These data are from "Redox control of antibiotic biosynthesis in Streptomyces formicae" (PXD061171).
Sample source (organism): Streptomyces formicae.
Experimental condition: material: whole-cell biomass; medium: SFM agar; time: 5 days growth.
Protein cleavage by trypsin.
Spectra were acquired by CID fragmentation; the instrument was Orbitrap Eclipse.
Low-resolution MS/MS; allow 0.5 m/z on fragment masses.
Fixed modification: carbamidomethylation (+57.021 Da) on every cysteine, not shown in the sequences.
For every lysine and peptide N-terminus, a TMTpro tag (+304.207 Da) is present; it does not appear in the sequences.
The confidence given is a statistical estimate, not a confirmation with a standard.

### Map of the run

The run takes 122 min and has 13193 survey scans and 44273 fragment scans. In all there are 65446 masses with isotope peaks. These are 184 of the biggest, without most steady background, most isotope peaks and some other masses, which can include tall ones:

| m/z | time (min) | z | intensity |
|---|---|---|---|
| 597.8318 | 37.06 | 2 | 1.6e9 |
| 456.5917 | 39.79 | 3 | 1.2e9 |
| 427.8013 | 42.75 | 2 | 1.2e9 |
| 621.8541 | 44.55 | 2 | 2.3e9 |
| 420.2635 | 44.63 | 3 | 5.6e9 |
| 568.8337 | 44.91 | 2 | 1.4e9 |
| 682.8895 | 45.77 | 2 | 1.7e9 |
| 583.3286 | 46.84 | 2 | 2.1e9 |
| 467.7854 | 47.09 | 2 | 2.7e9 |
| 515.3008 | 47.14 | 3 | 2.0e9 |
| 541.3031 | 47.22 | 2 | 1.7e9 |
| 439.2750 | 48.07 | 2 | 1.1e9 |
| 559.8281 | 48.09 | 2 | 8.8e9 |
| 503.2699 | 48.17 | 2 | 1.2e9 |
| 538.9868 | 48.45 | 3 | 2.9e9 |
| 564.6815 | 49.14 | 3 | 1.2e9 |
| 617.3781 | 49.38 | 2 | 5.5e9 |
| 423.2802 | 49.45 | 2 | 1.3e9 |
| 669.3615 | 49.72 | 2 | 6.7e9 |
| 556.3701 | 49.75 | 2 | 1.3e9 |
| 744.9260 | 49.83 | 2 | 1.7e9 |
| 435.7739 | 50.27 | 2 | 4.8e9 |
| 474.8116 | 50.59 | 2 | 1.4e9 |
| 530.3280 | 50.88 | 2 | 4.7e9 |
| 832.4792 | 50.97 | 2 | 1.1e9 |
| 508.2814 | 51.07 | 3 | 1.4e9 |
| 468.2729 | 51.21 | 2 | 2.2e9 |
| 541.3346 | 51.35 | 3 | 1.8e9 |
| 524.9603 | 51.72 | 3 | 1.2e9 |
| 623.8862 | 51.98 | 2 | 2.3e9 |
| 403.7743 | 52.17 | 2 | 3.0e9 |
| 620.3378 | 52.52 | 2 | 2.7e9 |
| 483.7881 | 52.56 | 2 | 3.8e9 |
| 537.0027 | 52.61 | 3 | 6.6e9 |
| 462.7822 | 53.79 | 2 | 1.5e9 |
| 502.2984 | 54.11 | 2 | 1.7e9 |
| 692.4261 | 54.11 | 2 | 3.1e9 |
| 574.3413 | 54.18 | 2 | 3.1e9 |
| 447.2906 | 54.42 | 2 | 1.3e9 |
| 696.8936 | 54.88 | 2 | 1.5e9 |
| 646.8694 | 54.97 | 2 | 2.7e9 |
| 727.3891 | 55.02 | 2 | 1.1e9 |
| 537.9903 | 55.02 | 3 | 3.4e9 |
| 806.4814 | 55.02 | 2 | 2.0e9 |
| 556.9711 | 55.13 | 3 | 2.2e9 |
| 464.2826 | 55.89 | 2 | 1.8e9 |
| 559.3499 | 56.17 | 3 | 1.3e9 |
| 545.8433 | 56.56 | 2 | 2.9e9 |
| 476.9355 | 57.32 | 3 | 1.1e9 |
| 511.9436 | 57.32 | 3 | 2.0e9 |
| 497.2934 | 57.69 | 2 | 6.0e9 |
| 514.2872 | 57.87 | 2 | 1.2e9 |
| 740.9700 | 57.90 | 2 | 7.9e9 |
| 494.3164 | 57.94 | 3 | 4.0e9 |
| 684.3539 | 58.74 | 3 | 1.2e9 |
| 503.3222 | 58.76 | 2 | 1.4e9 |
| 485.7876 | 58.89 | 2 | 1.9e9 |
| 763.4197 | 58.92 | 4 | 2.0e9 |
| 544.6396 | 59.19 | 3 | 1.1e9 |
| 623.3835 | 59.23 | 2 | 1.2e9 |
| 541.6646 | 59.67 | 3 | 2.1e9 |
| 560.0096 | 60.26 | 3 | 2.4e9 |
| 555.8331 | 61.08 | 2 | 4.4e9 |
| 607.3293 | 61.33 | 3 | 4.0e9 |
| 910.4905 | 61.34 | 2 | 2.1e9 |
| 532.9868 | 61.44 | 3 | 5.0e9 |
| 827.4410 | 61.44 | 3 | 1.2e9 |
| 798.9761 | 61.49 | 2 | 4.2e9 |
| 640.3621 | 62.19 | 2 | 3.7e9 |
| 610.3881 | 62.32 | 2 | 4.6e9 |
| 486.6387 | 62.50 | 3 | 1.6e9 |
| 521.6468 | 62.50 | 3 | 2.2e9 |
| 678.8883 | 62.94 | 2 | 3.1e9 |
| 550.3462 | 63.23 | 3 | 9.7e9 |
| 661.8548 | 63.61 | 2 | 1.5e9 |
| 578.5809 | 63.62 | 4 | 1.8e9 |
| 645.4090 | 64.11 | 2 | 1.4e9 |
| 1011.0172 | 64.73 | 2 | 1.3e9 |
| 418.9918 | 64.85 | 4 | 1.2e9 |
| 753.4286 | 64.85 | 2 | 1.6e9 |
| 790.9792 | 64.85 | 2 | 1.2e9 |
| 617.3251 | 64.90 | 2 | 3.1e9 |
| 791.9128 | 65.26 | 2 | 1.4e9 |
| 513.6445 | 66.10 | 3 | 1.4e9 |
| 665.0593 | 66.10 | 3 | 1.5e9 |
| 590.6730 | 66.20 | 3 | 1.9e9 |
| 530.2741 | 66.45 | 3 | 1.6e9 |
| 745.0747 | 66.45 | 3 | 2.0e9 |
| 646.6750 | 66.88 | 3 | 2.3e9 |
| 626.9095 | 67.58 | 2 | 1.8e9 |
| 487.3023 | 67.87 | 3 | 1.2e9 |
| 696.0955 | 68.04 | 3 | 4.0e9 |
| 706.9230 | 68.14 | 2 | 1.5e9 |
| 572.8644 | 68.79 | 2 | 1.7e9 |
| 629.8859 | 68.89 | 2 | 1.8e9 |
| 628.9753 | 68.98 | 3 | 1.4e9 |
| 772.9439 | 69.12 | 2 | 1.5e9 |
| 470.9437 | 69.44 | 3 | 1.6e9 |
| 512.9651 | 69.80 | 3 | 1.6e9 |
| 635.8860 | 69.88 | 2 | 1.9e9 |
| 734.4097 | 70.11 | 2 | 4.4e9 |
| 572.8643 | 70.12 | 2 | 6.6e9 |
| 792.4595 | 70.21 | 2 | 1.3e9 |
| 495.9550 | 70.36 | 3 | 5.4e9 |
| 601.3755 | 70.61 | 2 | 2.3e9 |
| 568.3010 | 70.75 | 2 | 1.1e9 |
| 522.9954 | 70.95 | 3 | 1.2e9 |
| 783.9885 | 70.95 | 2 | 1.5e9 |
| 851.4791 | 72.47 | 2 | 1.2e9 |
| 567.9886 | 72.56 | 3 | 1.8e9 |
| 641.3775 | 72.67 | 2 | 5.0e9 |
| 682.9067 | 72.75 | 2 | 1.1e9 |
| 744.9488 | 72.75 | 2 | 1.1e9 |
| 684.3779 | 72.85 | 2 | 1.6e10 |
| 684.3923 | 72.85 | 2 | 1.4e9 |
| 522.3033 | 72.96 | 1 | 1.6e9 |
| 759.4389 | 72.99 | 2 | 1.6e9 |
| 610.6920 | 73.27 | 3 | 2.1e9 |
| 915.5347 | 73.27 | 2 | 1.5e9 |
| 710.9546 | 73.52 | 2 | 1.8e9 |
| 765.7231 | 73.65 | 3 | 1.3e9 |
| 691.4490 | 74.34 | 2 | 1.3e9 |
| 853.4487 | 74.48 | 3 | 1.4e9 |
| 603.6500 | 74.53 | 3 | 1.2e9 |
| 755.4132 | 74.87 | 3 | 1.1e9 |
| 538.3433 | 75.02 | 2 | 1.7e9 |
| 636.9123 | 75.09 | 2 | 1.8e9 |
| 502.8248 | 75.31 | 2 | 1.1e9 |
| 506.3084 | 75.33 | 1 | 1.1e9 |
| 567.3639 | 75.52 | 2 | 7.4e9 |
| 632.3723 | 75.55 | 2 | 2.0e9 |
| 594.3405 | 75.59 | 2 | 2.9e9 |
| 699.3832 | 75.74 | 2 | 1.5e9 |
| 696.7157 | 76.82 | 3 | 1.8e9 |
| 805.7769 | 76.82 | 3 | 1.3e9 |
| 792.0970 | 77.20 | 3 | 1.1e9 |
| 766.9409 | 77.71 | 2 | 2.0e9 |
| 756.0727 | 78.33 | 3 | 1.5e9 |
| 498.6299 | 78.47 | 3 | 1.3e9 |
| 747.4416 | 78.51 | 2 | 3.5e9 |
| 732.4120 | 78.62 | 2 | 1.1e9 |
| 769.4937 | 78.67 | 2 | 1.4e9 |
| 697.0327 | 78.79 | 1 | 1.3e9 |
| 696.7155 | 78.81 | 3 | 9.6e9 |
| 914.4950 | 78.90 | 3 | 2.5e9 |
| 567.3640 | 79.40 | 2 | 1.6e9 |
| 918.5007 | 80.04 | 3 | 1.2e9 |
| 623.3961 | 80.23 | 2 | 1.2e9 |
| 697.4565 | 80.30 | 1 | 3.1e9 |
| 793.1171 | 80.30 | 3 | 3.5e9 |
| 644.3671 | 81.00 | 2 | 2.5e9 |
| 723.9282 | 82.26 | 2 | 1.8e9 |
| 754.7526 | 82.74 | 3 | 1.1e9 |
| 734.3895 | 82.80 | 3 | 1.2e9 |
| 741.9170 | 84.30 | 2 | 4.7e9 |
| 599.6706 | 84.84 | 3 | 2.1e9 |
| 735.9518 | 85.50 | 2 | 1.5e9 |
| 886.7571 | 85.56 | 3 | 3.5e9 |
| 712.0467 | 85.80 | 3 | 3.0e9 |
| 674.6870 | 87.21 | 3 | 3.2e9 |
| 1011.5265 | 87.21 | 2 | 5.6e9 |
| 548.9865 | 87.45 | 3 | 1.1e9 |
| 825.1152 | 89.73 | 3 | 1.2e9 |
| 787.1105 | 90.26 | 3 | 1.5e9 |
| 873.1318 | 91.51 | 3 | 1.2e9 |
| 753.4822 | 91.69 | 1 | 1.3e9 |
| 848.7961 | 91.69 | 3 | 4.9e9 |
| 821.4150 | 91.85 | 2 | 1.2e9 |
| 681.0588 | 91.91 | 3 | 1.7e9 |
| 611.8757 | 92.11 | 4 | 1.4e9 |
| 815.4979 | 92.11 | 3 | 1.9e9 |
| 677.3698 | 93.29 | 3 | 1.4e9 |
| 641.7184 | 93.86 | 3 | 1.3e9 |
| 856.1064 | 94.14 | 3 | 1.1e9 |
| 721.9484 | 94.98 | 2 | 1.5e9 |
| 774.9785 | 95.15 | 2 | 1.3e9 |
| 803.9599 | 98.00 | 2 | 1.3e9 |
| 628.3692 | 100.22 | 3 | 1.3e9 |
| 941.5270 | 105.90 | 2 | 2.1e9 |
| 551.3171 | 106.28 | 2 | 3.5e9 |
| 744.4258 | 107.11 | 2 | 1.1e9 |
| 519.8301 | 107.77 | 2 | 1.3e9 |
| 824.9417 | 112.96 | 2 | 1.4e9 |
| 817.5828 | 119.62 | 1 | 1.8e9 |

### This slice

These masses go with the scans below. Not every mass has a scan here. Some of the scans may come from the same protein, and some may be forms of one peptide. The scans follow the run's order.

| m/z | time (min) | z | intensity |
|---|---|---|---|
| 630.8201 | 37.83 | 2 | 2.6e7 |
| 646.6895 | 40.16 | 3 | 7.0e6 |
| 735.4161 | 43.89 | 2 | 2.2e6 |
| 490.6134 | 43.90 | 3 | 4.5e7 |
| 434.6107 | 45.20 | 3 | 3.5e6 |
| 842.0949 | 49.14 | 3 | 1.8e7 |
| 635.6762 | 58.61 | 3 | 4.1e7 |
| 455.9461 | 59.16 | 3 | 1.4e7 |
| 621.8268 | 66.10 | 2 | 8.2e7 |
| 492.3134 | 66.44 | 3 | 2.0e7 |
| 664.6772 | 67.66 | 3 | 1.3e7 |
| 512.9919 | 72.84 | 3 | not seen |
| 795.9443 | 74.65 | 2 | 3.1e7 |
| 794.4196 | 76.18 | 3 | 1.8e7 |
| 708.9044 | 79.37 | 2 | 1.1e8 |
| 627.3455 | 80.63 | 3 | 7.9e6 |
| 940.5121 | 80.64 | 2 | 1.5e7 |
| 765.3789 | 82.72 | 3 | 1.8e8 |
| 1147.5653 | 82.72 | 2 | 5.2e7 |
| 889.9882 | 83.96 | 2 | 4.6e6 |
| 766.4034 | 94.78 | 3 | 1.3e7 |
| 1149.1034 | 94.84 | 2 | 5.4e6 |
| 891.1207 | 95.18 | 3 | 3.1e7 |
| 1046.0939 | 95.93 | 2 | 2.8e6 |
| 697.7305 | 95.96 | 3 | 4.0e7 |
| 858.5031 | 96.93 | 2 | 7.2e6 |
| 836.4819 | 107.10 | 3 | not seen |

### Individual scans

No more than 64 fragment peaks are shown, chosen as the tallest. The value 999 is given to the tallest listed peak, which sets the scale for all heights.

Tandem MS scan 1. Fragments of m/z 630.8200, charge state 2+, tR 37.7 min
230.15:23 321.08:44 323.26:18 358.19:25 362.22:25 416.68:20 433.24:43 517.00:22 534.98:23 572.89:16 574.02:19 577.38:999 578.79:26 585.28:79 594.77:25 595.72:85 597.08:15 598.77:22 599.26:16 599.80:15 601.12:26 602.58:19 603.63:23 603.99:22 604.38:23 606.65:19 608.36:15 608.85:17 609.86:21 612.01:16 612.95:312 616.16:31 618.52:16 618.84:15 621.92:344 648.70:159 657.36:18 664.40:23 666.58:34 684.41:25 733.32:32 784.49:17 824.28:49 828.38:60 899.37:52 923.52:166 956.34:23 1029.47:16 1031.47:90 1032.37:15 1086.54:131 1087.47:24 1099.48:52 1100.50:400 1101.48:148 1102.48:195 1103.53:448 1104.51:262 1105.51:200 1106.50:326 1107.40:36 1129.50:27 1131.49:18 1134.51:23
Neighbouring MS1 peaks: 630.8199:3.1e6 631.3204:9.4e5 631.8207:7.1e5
Interpreted peaks:
b4 577.38
parent-H2O 2+ 621.92
b7 923.52
b8 1086.54
y7 828.38
y8 899.37
b6 824.28
y2-NH3 321.08
b2 433.24
y5 684.41
b1 362.22
b8 M+1 1087.47
b5 664.40
Peptide candidates: {"GAGSSCVYR": "very strong, 99%"}
Protein: Secreted protein (KY5_2425, A0A291Q7H0)

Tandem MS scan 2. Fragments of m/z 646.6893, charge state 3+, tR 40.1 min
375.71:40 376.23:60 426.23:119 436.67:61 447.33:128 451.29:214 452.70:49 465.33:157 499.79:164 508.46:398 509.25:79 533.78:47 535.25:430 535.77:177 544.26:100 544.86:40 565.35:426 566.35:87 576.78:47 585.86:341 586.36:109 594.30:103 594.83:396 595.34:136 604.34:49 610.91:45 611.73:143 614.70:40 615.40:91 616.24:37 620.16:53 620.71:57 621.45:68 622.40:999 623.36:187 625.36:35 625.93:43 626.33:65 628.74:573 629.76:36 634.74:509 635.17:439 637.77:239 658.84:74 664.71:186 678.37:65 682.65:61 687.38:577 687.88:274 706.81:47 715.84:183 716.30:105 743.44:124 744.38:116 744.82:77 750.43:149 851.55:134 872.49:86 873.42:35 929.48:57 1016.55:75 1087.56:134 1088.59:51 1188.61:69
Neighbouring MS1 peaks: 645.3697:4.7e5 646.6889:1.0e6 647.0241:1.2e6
Interpreted peaks:
y4 622.40
b12 2+ 687.38
b9-H2O 2+ 535.25
y3 565.35
y2 508.46
b10 2+ 594.83
b10-H2O 2+ 585.86
y1 451.29
y4 M+1 623.36
b13 2+ 715.84
b8-H2O 2+ 499.79
b7 2+ 465.33
y5 750.43
b9 1087.56
y6 851.55
b2 447.33
b5 743.44
y6 2+ 426.23
b3 or b9 2+ 544.26
b4 615.40
y3 M+1 566.35
b6 872.49
b8 1016.55
b11 2+ 658.84
b10 1188.61
b12-H2O 2+ 678.37
b1 376.23
b7 929.48
b9 M+1 1088.59
y4-H2O 604.34
y9 2+ 533.78
b13-H2O 2+ 706.81
y5 2+ 375.71
b4 M+1 616.24
b6 M+1 873.42
Peptide candidates: {"AAPAQEGSATQGGGK": "very strong, 99%"}
Protein: Uncharacterized protein (KY5_1671c, A0A291Q4R8)

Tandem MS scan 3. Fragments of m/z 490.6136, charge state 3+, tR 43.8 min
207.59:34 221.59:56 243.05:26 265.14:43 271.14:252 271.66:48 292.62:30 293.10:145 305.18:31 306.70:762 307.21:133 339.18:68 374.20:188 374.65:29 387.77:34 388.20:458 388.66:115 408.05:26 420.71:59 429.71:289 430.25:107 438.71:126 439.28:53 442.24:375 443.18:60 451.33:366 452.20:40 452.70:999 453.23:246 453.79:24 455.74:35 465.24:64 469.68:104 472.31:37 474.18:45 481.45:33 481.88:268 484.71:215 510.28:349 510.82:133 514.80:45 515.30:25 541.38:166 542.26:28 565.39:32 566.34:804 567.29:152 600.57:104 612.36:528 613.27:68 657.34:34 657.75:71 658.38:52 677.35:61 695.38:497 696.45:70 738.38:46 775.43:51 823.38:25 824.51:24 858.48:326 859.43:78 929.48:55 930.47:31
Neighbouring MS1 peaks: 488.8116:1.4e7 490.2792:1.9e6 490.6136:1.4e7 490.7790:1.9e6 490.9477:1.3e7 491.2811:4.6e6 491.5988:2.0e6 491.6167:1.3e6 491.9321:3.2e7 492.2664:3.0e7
Interpreted peaks:
b5 2+ 452.70
y2 566.34
b3 2+ 306.70
b3 612.36
y3 695.38
b4 2+ 388.20
b1 442.24
y1 451.33
b6 2+ 510.28
y4 858.48
y4 2+ 429.71
b2 2+ 271.14
parent-H2O 3+ 484.71
b2 541.38
y2 M+1 567.29
y4 M+1 859.43
y3 M+1 696.45
b3 M+1 613.27
y5 2+ 465.24
y3-H2O 677.35
b1 M+1 443.18
b1 2+ 221.59
y5 929.48
b4 775.43
y6 2+ 514.80
y1 M+1 452.20
y5 M+1 930.47
b2 M+1 542.26
Peptide candidates: {"HVAYEDK": "very strong, 99%"}
Protein: Protein TolB (KY5_5698, A0A291QGS9)

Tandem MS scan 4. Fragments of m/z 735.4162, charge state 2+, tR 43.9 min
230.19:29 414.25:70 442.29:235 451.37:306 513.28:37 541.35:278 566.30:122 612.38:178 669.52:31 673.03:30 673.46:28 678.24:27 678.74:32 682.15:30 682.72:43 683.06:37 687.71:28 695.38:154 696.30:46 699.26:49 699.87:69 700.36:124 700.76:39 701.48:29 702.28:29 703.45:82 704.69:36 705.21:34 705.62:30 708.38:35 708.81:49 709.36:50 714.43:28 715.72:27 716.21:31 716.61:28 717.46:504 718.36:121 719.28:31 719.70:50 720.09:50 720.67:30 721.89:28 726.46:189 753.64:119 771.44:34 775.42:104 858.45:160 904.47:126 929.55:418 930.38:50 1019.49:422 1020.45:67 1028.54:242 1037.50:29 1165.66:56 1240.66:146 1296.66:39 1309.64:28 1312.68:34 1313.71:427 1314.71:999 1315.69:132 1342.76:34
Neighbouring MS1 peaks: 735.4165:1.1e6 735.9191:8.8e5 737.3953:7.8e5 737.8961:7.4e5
Same neutral mass as scan 3, in a different charge state and at about the same time. The peaks in common include scan 3's b2, b3, b4, y1, y2, y3, y4 and y5.
Interpreted peaks:
b6 1019.49
y5 929.55
y1 451.37
b2 541.35
y6 1028.54
b1 442.29
parent-H2O 2+ 726.46
b3 612.38
y4 858.45
y3 695.38
b5 904.47
y2 566.30
b4 775.42
a1 414.25
b6 M+1 1020.45
y5 M+1 930.38
y3 M+1 696.30
a2 513.28
Peptide candidates: {"HVAYEDK": "very strong, 99%"}
Protein: Protein TolB (KY5_5698, A0A291QGS9)

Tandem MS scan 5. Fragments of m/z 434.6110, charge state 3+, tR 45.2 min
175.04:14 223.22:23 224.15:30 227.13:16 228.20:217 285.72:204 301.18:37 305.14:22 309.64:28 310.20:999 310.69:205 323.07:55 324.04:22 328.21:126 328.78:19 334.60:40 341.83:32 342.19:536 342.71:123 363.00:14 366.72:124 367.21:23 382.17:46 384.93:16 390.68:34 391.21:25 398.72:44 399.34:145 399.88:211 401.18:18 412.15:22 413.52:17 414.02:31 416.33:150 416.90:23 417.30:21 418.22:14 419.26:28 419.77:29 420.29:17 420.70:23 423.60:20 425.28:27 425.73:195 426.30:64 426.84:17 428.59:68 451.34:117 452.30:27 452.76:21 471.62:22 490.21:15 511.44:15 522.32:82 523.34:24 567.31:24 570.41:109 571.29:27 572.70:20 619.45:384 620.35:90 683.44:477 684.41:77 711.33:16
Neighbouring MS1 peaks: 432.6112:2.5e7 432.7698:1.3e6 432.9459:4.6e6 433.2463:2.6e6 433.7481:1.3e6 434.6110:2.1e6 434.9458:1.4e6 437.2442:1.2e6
Interpreted peaks:
y3 2+ 310.20
b4 2+ 342.19
b4 683.44
y3 619.45
b3 2+ 285.72
y4 2+ 366.72
y1 451.34
b3 570.41
y3 M+1 620.35
y2 522.32
b4 M+1 684.41
b6 2+ 426.30
y1 M+1 452.30
b3 M+1 571.29
y2 M+1 523.34
Peptide candidates: {"HGALPAK": "strong, 90%"}
Protein: Uncharacterized protein (KY5_3497c, A0A291QAL7)

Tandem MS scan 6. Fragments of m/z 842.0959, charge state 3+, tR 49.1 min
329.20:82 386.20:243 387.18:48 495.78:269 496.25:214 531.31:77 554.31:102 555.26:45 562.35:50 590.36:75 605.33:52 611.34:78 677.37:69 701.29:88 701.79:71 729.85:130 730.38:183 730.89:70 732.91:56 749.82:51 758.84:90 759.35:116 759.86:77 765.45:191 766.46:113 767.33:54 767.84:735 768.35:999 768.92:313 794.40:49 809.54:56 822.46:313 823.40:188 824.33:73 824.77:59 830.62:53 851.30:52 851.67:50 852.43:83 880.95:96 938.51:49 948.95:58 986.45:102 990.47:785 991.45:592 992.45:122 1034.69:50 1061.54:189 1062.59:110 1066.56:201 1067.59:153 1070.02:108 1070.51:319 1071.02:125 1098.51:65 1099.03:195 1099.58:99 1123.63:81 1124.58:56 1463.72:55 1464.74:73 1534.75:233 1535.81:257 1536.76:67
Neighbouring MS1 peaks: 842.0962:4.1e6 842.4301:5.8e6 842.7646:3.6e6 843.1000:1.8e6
Interpreted peaks:
b13 2+ 768.35
y12 990.47
y12 M+1 991.45
b21 2+ 1070.51
y10 822.46
y12 2+ 495.78
b13 M+1 1535.81
y4 386.20
b13 1534.75
b8 1066.56
b22 2+ 1099.03
y9 765.45
y13 1061.54
y10 M+1 823.40
b8 M+1 1067.59
y17 2+ 729.85
y9 M+1 766.46
y13 M+1 1062.59
y6 554.31
b19 2+ 986.45
b13-H2O 2+ 758.84
y16 2+ 701.29
b15 2+ 852.43
y3 329.20
b9 1123.63
y7 611.34
y13 2+ 531.31
b3 590.36
b4 677.37
b9 M+1 1124.58
b12 1463.72
a3 562.35
b20 2+ 1034.69
b7 938.51
y4 M+1 387.18
y6 M+1 555.26
Peptide candidates: {"TLASSSSQGPDQAPAGPGGPAGPGR": "very strong, 99%"}
Protein: Adenylate cyclase (KY5_4103c, A0A291QBN7)

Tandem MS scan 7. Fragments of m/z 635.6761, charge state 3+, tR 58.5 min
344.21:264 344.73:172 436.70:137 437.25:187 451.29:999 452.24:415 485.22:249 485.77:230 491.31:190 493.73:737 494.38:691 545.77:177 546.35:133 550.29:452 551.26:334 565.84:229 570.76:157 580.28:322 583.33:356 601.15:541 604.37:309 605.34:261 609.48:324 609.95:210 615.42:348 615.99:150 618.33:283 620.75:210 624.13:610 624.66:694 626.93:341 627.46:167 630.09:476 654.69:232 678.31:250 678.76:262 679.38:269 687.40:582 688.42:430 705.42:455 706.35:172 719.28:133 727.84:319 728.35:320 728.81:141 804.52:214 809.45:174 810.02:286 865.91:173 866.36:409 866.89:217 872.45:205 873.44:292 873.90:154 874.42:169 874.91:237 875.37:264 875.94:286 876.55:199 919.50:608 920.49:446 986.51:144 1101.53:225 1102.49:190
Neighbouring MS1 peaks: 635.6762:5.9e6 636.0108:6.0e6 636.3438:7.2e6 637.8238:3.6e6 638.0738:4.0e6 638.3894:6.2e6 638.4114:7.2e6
Interpreted peaks:
y3 451.29
y8 2+ 493.73
b6 919.50
y5 687.40
b4 705.42
y4 550.29
b6 M+1 920.49
y3 M+1 452.24
b13 2+ 866.36
b11 2+ 728.35
b3 604.37
b10 2+ 678.31
y9 1101.53
b5 804.52
b9 2+ 609.95
y7 872.45
b2 491.31
y9 M+1 1102.49
b8 2+ 545.77
b12 2+ 809.45
b4 M+1 706.35
y8 986.51
y7 2+ 436.70
Peptide candidates: {"GELTVDNGQHVYLR": "very strong, 99%"}
Protein: Phytoene desaturase, pro-zeta-carotene producing (KY5_7135, A0A291QL15)

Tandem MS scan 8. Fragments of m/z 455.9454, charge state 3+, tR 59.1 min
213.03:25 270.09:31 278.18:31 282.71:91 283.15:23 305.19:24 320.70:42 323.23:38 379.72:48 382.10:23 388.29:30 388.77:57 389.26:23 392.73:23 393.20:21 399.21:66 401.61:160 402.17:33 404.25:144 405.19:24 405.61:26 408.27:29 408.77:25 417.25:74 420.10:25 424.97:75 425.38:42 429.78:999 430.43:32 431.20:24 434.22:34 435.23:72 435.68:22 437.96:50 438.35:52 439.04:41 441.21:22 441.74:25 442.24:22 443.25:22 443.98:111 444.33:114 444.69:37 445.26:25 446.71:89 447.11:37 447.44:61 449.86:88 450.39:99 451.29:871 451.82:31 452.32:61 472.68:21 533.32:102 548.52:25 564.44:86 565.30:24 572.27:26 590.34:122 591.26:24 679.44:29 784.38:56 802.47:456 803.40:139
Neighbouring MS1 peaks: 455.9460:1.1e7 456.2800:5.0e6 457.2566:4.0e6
Interpreted peaks:
y1 451.29
b5 802.47
b5 2+ 401.61
b1 404.25
b5 M+1 803.40
b3 590.34
b2 533.32
y2 2+ 282.71
y2 564.44
y5 2+ 417.25
y4 2+ 388.77
y3 679.44
y2 M+1 565.30
b1 M+1 405.19
b3 M+1 591.26
Peptide candidates: {"VEGPDIK": "very strong, 99%"}
Protein: Orotate phosphoribosyltransferase (pyrE, A0A291QC38)

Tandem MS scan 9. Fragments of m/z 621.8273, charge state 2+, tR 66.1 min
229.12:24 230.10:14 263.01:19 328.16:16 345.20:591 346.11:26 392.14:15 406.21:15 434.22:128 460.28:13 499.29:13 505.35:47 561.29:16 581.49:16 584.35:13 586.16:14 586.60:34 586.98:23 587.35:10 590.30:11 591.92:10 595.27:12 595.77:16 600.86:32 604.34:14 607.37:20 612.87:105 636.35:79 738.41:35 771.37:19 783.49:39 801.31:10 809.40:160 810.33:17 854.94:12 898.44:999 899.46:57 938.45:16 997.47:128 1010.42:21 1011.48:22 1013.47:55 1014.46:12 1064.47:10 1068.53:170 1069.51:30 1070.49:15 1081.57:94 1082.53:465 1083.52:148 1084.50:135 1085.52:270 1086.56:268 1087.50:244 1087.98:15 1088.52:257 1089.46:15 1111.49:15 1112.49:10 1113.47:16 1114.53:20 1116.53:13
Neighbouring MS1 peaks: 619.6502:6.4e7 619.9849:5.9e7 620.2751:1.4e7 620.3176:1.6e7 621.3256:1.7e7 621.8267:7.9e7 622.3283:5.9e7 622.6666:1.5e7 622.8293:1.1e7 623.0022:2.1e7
Interpreted peaks:
b5 898.44
y3 345.20
b7 1068.53
y7 809.40
b1 434.22
b6 997.47
parent-H2O 2+ 612.87
b3 636.35
b5 M+1 899.46
b2 505.35
b4 783.49
y6 738.41
b7 M+1 1069.51
y2-NH3 229.12
y7 M+1 810.33
Peptide candidates: {"EAMFDVAR": "very strong, 99%"}
Protein: Alpha-glucosidase/glycosyl hydrolase (KY5_0699, A0A291Q2K4)

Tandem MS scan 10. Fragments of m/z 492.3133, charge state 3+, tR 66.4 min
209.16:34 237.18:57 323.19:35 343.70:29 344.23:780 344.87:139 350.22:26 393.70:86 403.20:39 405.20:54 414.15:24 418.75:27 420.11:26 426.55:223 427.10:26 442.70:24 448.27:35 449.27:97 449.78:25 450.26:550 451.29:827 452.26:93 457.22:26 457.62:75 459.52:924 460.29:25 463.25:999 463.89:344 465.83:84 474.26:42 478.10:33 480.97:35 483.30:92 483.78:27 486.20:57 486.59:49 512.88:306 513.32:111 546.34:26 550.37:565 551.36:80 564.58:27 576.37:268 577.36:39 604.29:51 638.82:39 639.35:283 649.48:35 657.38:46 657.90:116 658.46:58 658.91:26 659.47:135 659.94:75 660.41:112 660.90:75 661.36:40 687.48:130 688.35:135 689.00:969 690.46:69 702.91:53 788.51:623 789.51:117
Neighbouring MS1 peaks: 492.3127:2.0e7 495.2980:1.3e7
Interpreted peaks:
b6 2+ 463.25
y1 451.29
y3 2+ 344.23
b5 788.51
y2 550.37
y5 2+ 450.26
b7 2+ 512.88
b3 576.37
y3 687.48
b5 M+1 789.51
y1 M+1 452.26
y4 2+ 393.70
y2 M+1 551.36
b3 M+1 577.36
Peptide candidates: {"VGDLVHVK": "very strong, 98%"}
Protein: Acyl-CoA thioesterase YciA, involved in membrane biogenesis (KY5_3212c, A0A291Q8V8)

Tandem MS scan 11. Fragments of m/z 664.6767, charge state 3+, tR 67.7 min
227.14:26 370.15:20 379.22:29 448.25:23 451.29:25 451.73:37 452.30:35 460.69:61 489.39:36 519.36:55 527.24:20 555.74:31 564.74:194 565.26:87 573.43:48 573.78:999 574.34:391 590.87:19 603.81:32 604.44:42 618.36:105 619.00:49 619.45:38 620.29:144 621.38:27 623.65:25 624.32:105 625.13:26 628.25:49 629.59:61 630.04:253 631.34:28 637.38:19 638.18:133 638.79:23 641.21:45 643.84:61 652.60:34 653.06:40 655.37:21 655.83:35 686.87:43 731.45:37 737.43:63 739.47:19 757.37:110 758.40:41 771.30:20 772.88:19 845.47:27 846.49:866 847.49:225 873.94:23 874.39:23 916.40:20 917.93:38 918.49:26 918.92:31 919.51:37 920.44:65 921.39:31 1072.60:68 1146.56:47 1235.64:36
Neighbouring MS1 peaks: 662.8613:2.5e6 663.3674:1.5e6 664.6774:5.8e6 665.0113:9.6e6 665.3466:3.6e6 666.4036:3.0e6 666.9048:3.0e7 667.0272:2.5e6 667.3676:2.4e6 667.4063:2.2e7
Interpreted peaks:
y9 2+ 573.78
b5 846.49
b5 M+1 847.49
y9-H2O 2+ 564.74
y5 620.29
y6 757.37
b3 or b8 2+ 618.36
b7 1072.60
y7 920.44
b10 2+ 737.43
y7 2+ 460.69
y4 519.36
y9 1146.56
b9 2+ 686.87
y6 M+1 758.40
b4 731.45
b2 489.39
b8 1235.64
y7 M+1 921.39
y6 2+ 379.22
y10 2+ 631.34
y5 M+1 621.38
y3 448.25
Peptide candidates: {"AIELDPEYHTALCR": "very strong, 99%"}
Protein: Uncharacterized protein (KY5_3497c, A0A291QAL7)

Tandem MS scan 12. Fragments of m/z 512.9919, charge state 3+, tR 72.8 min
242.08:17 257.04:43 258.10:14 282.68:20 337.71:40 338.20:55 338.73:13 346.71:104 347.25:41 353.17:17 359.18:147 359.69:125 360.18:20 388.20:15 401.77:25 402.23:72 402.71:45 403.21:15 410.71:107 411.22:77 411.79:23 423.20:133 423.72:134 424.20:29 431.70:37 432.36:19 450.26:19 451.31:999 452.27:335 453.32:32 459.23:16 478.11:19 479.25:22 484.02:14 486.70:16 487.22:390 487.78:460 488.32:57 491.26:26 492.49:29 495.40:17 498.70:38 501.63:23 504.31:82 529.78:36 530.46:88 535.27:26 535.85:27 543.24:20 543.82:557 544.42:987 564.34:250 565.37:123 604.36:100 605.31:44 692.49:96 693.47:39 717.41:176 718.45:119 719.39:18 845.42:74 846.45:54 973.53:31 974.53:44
Interpreted peaks:
y1 451.31
b7 2+ 543.82
b6 2+ 487.78
y1 M+1 452.27
y2 564.34
b4 717.41
b4 2+ 359.18
b5 2+ 423.72
y2 M+1 565.37
y4 2+ 410.71
y3 2+ 346.71
b3 604.36
y3 692.49
b5 845.42
b3 M+1 605.31
y3 M+1 693.47
b6 973.53
b2 491.26
Peptide candidates: {"GELLQQIK": "very strong, 99%"}
Protein: Orotate phosphoribosyltransferase (pyrE, A0A291QC38)

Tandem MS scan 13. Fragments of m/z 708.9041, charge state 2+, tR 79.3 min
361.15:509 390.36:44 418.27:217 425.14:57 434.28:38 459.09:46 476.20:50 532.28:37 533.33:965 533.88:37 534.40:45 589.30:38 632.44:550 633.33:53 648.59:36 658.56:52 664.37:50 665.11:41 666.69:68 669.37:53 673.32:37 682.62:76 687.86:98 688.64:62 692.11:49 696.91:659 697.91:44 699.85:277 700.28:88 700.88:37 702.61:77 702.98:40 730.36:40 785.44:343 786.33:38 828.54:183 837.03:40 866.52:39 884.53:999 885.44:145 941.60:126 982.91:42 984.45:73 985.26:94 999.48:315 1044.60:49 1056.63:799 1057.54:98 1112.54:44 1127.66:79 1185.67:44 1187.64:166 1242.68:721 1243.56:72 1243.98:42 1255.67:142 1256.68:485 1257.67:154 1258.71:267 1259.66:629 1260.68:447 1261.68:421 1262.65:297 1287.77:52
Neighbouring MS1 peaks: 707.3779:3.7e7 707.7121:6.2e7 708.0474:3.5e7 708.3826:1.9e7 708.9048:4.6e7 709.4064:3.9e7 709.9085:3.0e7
Interpreted peaks:
y8 884.53
b2 533.33
b7 1056.63
b9 1242.68
b3 632.44
y3 361.15
y7 785.44
y9 999.48
parent-H2O 2+ 699.85
b1 418.27
b5 828.54
y8 M+1 885.44
b6 941.60
b7 M+1 1057.54
b8 1127.66
b9 M+1 1243.56
b3 M+1 633.33
y4 476.20
y4-NH3 459.09
a1 390.36
y8-H2O 866.52
y7 M+1 786.33
y5 589.30
Peptide candidates: {"LDVPVLDADR": "very strong, 99%"}
Protein: Phytoene desaturase, pro-zeta-carotene producing (KY5_7135, A0A291QL15)

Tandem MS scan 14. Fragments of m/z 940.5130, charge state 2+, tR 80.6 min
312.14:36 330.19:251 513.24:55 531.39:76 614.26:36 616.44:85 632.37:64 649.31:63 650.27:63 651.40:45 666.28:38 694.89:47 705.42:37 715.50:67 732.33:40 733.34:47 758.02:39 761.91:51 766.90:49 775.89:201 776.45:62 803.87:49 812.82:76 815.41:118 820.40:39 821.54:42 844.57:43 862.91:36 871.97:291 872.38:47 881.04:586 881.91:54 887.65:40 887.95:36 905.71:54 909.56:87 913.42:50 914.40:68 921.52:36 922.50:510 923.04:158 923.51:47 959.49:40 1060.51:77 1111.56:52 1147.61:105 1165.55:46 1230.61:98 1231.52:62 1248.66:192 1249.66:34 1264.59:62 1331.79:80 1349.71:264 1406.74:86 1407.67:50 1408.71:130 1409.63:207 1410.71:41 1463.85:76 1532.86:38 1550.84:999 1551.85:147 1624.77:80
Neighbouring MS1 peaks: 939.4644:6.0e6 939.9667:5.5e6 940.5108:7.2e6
Interpreted peaks:
b13 1550.84
b10 1349.71
y3 330.19
b9 1248.66
b13 M+1 1551.85
b8 1147.61
b9-H2O 1230.61
b11 1406.74
b3 616.44
b10-H2O 1331.79
b7 1060.51
b12 1463.85
y6 531.39
b4 715.50
y7 632.37
y13 1264.59
b9-H2O M+1 1231.52
y6-H2O 513.24
b11 M+1 1407.67
y8 733.34
y12 1165.55
b5 844.57
b6 959.49
y9 820.40
b13-H2O 1532.86
y3-H2O 312.14
y10 921.52
y7-H2O 614.26
b9 M+1 1249.66
Peptide candidates: {"VLVVEDTSTTGGSPLT": "very strong, 99%"}
Protein: Orotate phosphoribosyltransferase (pyrE, A0A291QC38)

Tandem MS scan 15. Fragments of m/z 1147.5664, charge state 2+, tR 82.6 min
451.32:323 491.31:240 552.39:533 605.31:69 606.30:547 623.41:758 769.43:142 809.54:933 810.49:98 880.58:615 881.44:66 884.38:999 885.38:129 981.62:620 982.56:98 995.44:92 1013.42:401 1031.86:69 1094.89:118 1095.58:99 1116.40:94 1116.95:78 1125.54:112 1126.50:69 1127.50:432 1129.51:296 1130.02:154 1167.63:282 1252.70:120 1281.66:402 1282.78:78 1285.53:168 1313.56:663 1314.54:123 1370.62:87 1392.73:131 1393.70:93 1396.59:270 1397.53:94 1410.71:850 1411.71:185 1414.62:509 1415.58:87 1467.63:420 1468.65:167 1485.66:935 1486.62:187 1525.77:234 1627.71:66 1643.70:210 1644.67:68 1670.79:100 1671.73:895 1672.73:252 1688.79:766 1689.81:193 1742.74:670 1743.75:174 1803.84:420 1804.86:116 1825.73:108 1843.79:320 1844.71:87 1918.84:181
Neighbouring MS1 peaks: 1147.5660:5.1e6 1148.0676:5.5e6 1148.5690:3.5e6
Interpreted peaks:
b5 884.38
b10 1485.66
y4 809.54
b11 1671.73
y9 1410.71
y11 1688.79
y3 623.41
b12 1742.74
b8 1313.56
y6 981.62
y5 880.58
b3 606.30
y2 552.39
b9 1414.62
b7 1127.50
b10-H2O 1467.63
y12 1803.84
y8 1281.66
b6 1013.42
y1 451.32
b13 1843.79
y7 1167.63
b9-H2O 1396.59
b11 M+1 1672.73
b2 491.31
y10 1525.77
a11 1643.70
y11 M+1 1689.81
b10 M+1 1486.62
y9 M+1 1411.71
y13 1918.84
b12 M+1 1743.75
a8 1285.53
b4 769.43
y9-H2O 1392.73
b5 M+1 885.38
b8 M+1 1314.54
y12 M+1 1804.86
b13-H2O 1825.73
y11-H2O 1670.79
y4 M+1 810.49
y6 M+1 982.56
b9-H2O M+1 1397.53
b6-H2O 995.44
b9 M+1 1415.58
b13 M+1 1844.71
y8 M+1 1282.78
y3-H2O 605.31
y5 M+1 881.44
Peptide candidates: {"ADDYDENWTAWATK": "very strong, 99%"}
Protein: Secreted protein (KY5_2425, A0A291Q7H0)

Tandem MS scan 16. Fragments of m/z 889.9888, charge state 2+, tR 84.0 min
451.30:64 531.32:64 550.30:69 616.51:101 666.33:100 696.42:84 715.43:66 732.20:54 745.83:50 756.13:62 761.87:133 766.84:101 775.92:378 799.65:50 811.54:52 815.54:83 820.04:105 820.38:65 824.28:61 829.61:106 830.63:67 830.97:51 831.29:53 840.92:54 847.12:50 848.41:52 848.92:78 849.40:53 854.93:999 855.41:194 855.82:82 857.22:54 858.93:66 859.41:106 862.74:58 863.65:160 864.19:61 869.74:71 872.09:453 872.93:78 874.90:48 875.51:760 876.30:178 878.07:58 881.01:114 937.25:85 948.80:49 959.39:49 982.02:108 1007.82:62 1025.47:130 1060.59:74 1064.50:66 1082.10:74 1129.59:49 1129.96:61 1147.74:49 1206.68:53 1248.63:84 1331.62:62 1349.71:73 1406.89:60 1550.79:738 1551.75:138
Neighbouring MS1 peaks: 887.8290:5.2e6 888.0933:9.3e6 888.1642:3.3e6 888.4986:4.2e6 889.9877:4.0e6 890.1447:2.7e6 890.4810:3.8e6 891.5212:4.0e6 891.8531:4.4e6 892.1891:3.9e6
Relative to scan 14, the neutral mass is about 101.05 Da lighter. Shared peaks include that scan's b4, b6, b7, b8, b9, b10, b11 and b13. Shifted by that mass: scan 14's y7 to 531.32 (y6 here), y10 to 820.38 (y9 here), y12 to 1064.50 (y11 here).
Interpreted peaks:
b13 1550.79
b13 M+1 1551.75
parent-H2O 2+ 881.01
b3 616.51
b9 1248.63
b7 1060.59
b10 1349.71
y11 1064.50
b4 715.43
y9 820.38
y6 531.32
b10-H2O 1331.62
b11 1406.89
b8-H2O 1129.59
b8 1147.74
b6 959.39
Peptide candidates: {"VLVVEDTSTTGGSPL": "very strong, 99%"}
Protein: Orotate phosphoribosyltransferase (pyrE, A0A291QC38)

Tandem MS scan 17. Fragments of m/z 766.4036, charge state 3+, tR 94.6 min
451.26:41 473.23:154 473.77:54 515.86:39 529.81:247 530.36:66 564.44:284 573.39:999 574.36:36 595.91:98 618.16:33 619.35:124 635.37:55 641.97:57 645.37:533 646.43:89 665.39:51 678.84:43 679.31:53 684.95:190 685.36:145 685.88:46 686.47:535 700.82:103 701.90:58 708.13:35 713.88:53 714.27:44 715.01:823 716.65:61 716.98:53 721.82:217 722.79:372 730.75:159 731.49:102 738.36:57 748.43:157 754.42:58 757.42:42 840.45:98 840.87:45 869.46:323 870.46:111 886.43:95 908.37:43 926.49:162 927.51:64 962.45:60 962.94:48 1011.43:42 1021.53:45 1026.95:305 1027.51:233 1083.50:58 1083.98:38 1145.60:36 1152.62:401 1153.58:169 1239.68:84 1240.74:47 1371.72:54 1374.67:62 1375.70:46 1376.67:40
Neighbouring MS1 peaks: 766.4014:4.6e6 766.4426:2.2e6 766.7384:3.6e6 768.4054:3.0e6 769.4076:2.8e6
Interpreted peaks:
b8 2+ 573.39
b11 2+ 715.01
b10 2+ 686.47
y11 1152.62
y8 869.46
b17 2+ 1026.95
b7 2+ 529.81
y11 M+1 1153.58
y9 926.49
b6 2+ 473.23
y8 M+1 870.46
b14 2+ 840.45
y12 1239.68
b16 2+ 962.45
b18 2+ 1083.50
b10 1371.72
y12 M+1 1240.74
b8 1145.60
Peptide candidates: {"HVTSTDLSPEGPPGPFELL": "very strong, 99%"}
Protein: Alpha-glucosidase/glycosyl hydrolase (KY5_0699, A0A291Q2K4)

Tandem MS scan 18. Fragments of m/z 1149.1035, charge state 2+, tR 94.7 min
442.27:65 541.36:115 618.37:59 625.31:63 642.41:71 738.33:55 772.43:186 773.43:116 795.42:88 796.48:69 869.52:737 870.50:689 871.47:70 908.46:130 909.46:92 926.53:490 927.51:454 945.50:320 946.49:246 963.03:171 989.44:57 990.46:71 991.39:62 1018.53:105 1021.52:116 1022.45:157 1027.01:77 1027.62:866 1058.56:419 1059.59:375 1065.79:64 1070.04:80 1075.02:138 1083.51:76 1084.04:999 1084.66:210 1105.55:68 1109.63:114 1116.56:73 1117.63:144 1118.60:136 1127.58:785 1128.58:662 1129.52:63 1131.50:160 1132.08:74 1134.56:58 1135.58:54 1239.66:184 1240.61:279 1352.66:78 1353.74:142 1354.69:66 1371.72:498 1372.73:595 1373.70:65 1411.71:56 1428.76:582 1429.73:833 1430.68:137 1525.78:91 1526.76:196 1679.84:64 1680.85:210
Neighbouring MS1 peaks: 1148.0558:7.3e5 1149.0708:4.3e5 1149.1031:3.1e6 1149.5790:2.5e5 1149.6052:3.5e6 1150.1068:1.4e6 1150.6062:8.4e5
Same neutral mass as scan 17, in a different charge state and at about the same time. Shared peaks include scan 17's b10, b17 2+, y8, y9 and y12.
Interpreted peaks:
b18 2+ 1084.04
b8-H2O 1127.58
y8 869.52
b8-H2O M+1 1128.58
b11 1428.76
b10 1371.72
y9 926.53
b7 1058.56
b6 945.50
b6 M+1 946.49
y7 772.43
y12 1239.66
a8 1117.63
b10-H2O 1353.74
y9-H2O 908.46
y7 M+1 773.43
b2 541.36
y9-H2O M+1 909.46
b12 1525.78
y13 1352.66
b17 2+ 1027.01
b3 642.41
b10-H2O M+1 1354.69
b1 442.27
b14 1679.84
y5 618.37
y11-H2O 1134.56
b11-NH3 1411.71
Peptide candidates: {"HVTSTDLSPEGPPGPFELL": "very strong, 99%"}
Protein: Alpha-glucosidase/glycosyl hydrolase (KY5_0699, A0A291Q2K4)

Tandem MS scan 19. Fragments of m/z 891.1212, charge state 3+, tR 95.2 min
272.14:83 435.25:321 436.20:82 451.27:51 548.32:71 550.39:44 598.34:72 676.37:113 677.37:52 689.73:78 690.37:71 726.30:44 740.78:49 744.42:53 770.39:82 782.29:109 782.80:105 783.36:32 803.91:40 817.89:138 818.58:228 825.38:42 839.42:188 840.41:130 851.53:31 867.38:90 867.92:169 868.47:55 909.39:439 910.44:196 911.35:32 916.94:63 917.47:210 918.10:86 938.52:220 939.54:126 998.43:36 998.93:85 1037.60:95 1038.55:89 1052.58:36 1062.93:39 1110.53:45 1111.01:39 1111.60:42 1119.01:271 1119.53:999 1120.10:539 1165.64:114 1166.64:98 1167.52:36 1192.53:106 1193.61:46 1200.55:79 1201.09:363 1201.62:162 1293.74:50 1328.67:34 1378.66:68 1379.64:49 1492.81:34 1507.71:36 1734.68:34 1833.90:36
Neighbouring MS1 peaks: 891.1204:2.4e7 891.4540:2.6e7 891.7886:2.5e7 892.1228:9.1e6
Interpreted peaks:
b17 2+ 1119.53
b6 909.39
b18 2+ 1201.09
y3 435.25
y7 938.52
b6 M+1 910.44
y6 839.42
b13 2+ 867.92
b12 2+ 817.89
y6 M+1 840.41
y7 M+1 939.54
y10 1165.64
y5 676.37
b11 2+ 782.29
b8 1192.53
y10 M+1 1166.64
y8 1037.60
b15 2+ 998.93
y2 272.14
y3 M+1 436.20
y4 548.32
b9 1378.66
b14 2+ 916.94
y5 M+1 677.37
y11 1293.74
b9 M+1 1379.64
b8 M+1 1193.61
y15 1833.90
Peptide candidates: {"TTDDTAPWWQGAVVYQIYPR": "very strong, 99%"}
Protein: Alpha-glucosidase/glycosyl hydrolase (KY5_0699, A0A291Q2K4)

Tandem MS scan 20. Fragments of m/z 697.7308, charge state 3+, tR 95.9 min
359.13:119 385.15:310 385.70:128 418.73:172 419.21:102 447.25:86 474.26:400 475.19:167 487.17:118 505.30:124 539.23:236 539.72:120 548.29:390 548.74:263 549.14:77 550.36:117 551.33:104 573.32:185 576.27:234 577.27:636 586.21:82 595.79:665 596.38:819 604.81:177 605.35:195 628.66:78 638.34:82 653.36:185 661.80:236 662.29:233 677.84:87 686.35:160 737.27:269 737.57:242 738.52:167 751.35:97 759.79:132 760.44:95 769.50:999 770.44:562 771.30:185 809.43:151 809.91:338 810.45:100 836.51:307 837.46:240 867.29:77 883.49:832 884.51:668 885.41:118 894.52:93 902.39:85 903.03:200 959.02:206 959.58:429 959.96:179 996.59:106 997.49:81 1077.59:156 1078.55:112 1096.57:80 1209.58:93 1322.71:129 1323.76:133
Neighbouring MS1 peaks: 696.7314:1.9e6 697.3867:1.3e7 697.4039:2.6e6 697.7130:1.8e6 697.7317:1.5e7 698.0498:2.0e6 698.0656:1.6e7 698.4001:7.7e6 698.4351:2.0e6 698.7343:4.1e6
Interpreted peaks:
y7 769.50
y8 883.49
b9-H2O 2+ 595.79
y7 M+1 770.44
y4 474.26
b8 2+ 548.29
b13 2+ 809.91
y7 2+ 385.15
b5 836.51
b4 737.57
b10 2+ 661.80
b16 2+ 959.02
y5 573.32
b9 2+ 604.81
y4 M+1 475.19
b8-H2O 1077.59
b10 M+1 1323.76
b10 1322.71
y3 359.13
b8-H2O M+1 1078.55
y9 996.59
y13 2+ 677.84
b15 2+ 902.39
b3 638.34
y9 M+1 997.49
y12 2+ 628.66
b14 2+ 867.29
Peptide candidates: {"LYGVVGDSLNPVVDAIR": "very strong, 99%"}
Protein: Pyruvate oxidase [ubiquinone, cytochrome] (KY5_6387, A0A291QIY2)

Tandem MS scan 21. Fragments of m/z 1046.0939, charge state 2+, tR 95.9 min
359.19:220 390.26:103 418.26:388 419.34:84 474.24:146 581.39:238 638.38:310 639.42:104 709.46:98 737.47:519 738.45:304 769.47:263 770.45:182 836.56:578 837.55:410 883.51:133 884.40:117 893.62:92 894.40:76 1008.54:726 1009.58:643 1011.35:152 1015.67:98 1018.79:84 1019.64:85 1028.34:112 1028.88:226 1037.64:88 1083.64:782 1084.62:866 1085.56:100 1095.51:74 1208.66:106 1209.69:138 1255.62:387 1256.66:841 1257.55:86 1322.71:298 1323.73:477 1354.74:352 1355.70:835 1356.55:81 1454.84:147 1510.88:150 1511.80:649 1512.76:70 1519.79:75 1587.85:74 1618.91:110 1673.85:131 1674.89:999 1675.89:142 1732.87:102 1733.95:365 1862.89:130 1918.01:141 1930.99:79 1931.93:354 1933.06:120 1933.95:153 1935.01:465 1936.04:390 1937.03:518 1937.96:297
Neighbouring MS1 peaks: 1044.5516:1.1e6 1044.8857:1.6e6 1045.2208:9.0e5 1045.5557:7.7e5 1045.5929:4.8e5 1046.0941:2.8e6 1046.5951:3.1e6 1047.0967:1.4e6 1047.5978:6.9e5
Same neutral mass as scan 20, at another charge and at about the same time. Recurring here: scan 20's b3, b4, b5, b10, y3, y4, y7 and y8.
Interpreted peaks:
y10 1083.64
b7 1008.54
b5 836.56
b4 737.47
b1 418.26
y12 1255.62
y13 1354.74
b3 638.38
b4 M+1 738.45
b10 1322.71
y7 769.47
b2 581.39
y3 359.19
y15 1510.88
y4 474.24
y8 883.51
y16 1673.85
b9 1208.66
b3 M+1 639.42
a1 390.26
b14 1732.87
a4 709.46
b6 893.62
b1 M+1 419.34
b8 1095.51
Peptide candidates: {"LYGVVGDSLNPVVDAIR": "very strong, 99%"}
Protein: Pyruvate oxidase [ubiquinone, cytochrome] (KY5_6387, A0A291QIY2)

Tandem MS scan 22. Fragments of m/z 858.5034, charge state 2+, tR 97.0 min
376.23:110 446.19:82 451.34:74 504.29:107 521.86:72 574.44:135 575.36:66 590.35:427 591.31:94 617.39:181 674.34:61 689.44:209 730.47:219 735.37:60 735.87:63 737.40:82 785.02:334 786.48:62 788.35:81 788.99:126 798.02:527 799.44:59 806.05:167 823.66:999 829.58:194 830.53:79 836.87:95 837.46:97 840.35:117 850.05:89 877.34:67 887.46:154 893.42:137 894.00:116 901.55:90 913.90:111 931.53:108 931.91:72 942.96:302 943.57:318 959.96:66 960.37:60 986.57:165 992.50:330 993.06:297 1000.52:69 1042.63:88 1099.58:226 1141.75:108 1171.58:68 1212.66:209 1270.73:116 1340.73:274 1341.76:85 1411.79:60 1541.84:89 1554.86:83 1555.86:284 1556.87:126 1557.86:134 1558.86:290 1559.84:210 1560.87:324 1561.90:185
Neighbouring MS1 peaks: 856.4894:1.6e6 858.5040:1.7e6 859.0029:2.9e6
Interpreted peaks:
b6 943.57
y12 1340.73
y10 1099.58
b4 730.47
y11 1212.66
b5 829.58
b3 617.39
y9 986.57
y8 887.46
b9 1270.73
b1 376.23
b8 1141.75
b2 504.29
b12 1541.84
b7 1042.63
y4 446.19
b5 M+1 830.53
y6 674.34
Peptide candidates: {"AQLLVNVVEAAER": "very strong, 99%"}
Protein: Bifunctional protein FolD (folD, A0ABY3WE65)

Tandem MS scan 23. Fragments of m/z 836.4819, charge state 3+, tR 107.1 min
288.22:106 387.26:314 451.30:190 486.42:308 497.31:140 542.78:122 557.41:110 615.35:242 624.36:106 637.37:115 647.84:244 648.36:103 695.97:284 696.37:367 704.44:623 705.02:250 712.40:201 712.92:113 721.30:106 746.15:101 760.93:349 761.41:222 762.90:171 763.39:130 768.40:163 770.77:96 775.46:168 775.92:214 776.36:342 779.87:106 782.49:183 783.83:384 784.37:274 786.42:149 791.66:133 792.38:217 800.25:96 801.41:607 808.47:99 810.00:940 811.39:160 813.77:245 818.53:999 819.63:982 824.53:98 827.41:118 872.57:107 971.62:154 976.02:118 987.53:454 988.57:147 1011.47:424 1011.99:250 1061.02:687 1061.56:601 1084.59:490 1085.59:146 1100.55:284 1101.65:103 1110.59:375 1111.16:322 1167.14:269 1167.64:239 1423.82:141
Interpreted peaks:
b13 2+ 818.53
b18 2+ 1061.02
b11 2+ 704.44
y7 801.41
b8 1084.59
y9 987.53
b17 2+ 1011.47
b19 2+ 1110.59
b12 2+ 760.93
y3 387.26
y4 486.42
y10 1100.55
y7-NH3 784.37
b20 2+ 1167.14
b10 2+ 647.84
b4 615.35
b5 or y13 2+ 712.40
b6 811.39
b7 971.62
y9 M+1 988.57
b8 M+1 1085.59
y13 1423.82
b16 2+ 976.02
y5 557.41
y8 872.57
y2 288.22
y10 M+1 1101.65
Peptide candidates: {"AAPAPVCLPLLLDADEAVVLR": "very strong, 99%"}
Protein: Alpha-glucosidase/glycosyl hydrolase (KY5_0699, A0A291Q2K4)

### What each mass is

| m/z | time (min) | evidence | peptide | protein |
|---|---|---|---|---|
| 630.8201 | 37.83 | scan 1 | GAGSSCVYR | Secreted protein (A0A291Q7H0) |
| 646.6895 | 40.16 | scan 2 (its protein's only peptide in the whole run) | AAPAQEGSATQGGGK | Uncharacterized protein (A0A291Q4R8) (rests on one peptide) |
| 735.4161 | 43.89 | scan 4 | HVAYEDK | Protein TolB (A0A291QGS9) |
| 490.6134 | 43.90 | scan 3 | HVAYEDK | Protein TolB (A0A291QGS9) |
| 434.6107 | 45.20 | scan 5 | HGALPAK | Uncharacterized protein (A0A291QAL7) |
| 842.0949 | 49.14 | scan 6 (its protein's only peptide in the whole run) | TLASSSSQGPDQAPAGPGGPAGPGR | Adenylate cyclase (A0A291QBN7) (rests on one peptide) |
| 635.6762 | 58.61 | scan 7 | GELTVDNGQHVYLR | Phytoene desaturase, pro-zeta-carotene producing (A0A291QL15) |
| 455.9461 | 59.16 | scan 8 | VEGPDIK | pyrE |
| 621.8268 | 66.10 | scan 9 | EAMFDVAR | Alpha-glucosidase/glycosyl hydrolase (A0A291Q2K4) |
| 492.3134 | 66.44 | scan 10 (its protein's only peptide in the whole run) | VGDLVHVK | Acyl-CoA thioesterase YciA, involved in membrane biogenesis (A0A291Q8V8) (rests on one peptide) |
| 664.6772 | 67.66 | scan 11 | AIELDPEYHTALCR | Uncharacterized protein (A0A291QAL7) |
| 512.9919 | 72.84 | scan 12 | GELLQQIK | pyrE |
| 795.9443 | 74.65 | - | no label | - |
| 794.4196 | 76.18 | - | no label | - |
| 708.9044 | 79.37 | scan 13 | LDVPVLDADR | Phytoene desaturase, pro-zeta-carotene producing (A0A291QL15) |
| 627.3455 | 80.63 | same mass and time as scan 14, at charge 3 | VLVVEDTSTTGGSPLT | pyrE |
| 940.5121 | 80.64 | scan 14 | VLVVEDTSTTGGSPLT | pyrE |
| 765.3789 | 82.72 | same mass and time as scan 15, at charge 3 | ADDYDENWTAWATK | Secreted protein (A0A291Q7H0) |
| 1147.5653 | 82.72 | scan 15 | ADDYDENWTAWATK | Secreted protein (A0A291Q7H0) |
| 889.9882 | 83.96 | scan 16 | VLVVEDTSTTGGSPL | pyrE |
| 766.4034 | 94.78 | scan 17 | HVTSTDLSPEGPPGPFELL | Alpha-glucosidase/glycosyl hydrolase (A0A291Q2K4) |
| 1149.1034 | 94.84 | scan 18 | HVTSTDLSPEGPPGPFELL | Alpha-glucosidase/glycosyl hydrolase (A0A291Q2K4) |
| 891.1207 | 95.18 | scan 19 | TTDDTAPWWQGAVVYQIYPR | Alpha-glucosidase/glycosyl hydrolase (A0A291Q2K4) |
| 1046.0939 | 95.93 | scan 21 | LYGVVGDSLNPVVDAIR | Pyruvate oxidase [ubiquinone, cytochrome] (A0A291QIY2) |
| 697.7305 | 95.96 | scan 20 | LYGVVGDSLNPVVDAIR | Pyruvate oxidase [ubiquinone, cytochrome] (A0A291QIY2) |
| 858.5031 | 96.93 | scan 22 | AQLLVNVVEAAER | folD |
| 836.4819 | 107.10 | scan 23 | AAPAPVCLPLLLDADEAVVLR | Alpha-glucosidase/glycosyl hydrolase (A0A291Q2K4) |

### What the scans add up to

- Scans 1 and 15: 2 peptides of Secreted protein (KY5_2425, A0A291Q7H0). These scans cover residues 87-95 and 99-112 of its 126 residues.
- Scans 5 and 11: 2 peptides of Uncharacterized protein (KY5_3497c, A0A291QAL7). These scans cover residues 253-259 and 854-867 of its 1126 residues.
- Scans 7 and 13: 2 peptides of Phytoene desaturase, pro-zeta-carotene producing (KY5_7135, A0A291QL15). These scans cover residues 66-79 and 103-112 of its 474 residues.
- Scans 8, 12, 14 and 16: 4 peptides of Orotate phosphoribosyltransferase (pyrE, A0A291QC38). These scans cover residues 6-13, 108-114 and 118-133 of its 183 residues.
- Scans 9, 17, 18, 19 and 23: 4 peptides of Alpha-glucosidase/glycosyl hydrolase (KY5_0699, A0A291Q2K4). These scans cover residues 2-21, 185-192, 503-521 and 528-548 of its 550 residues.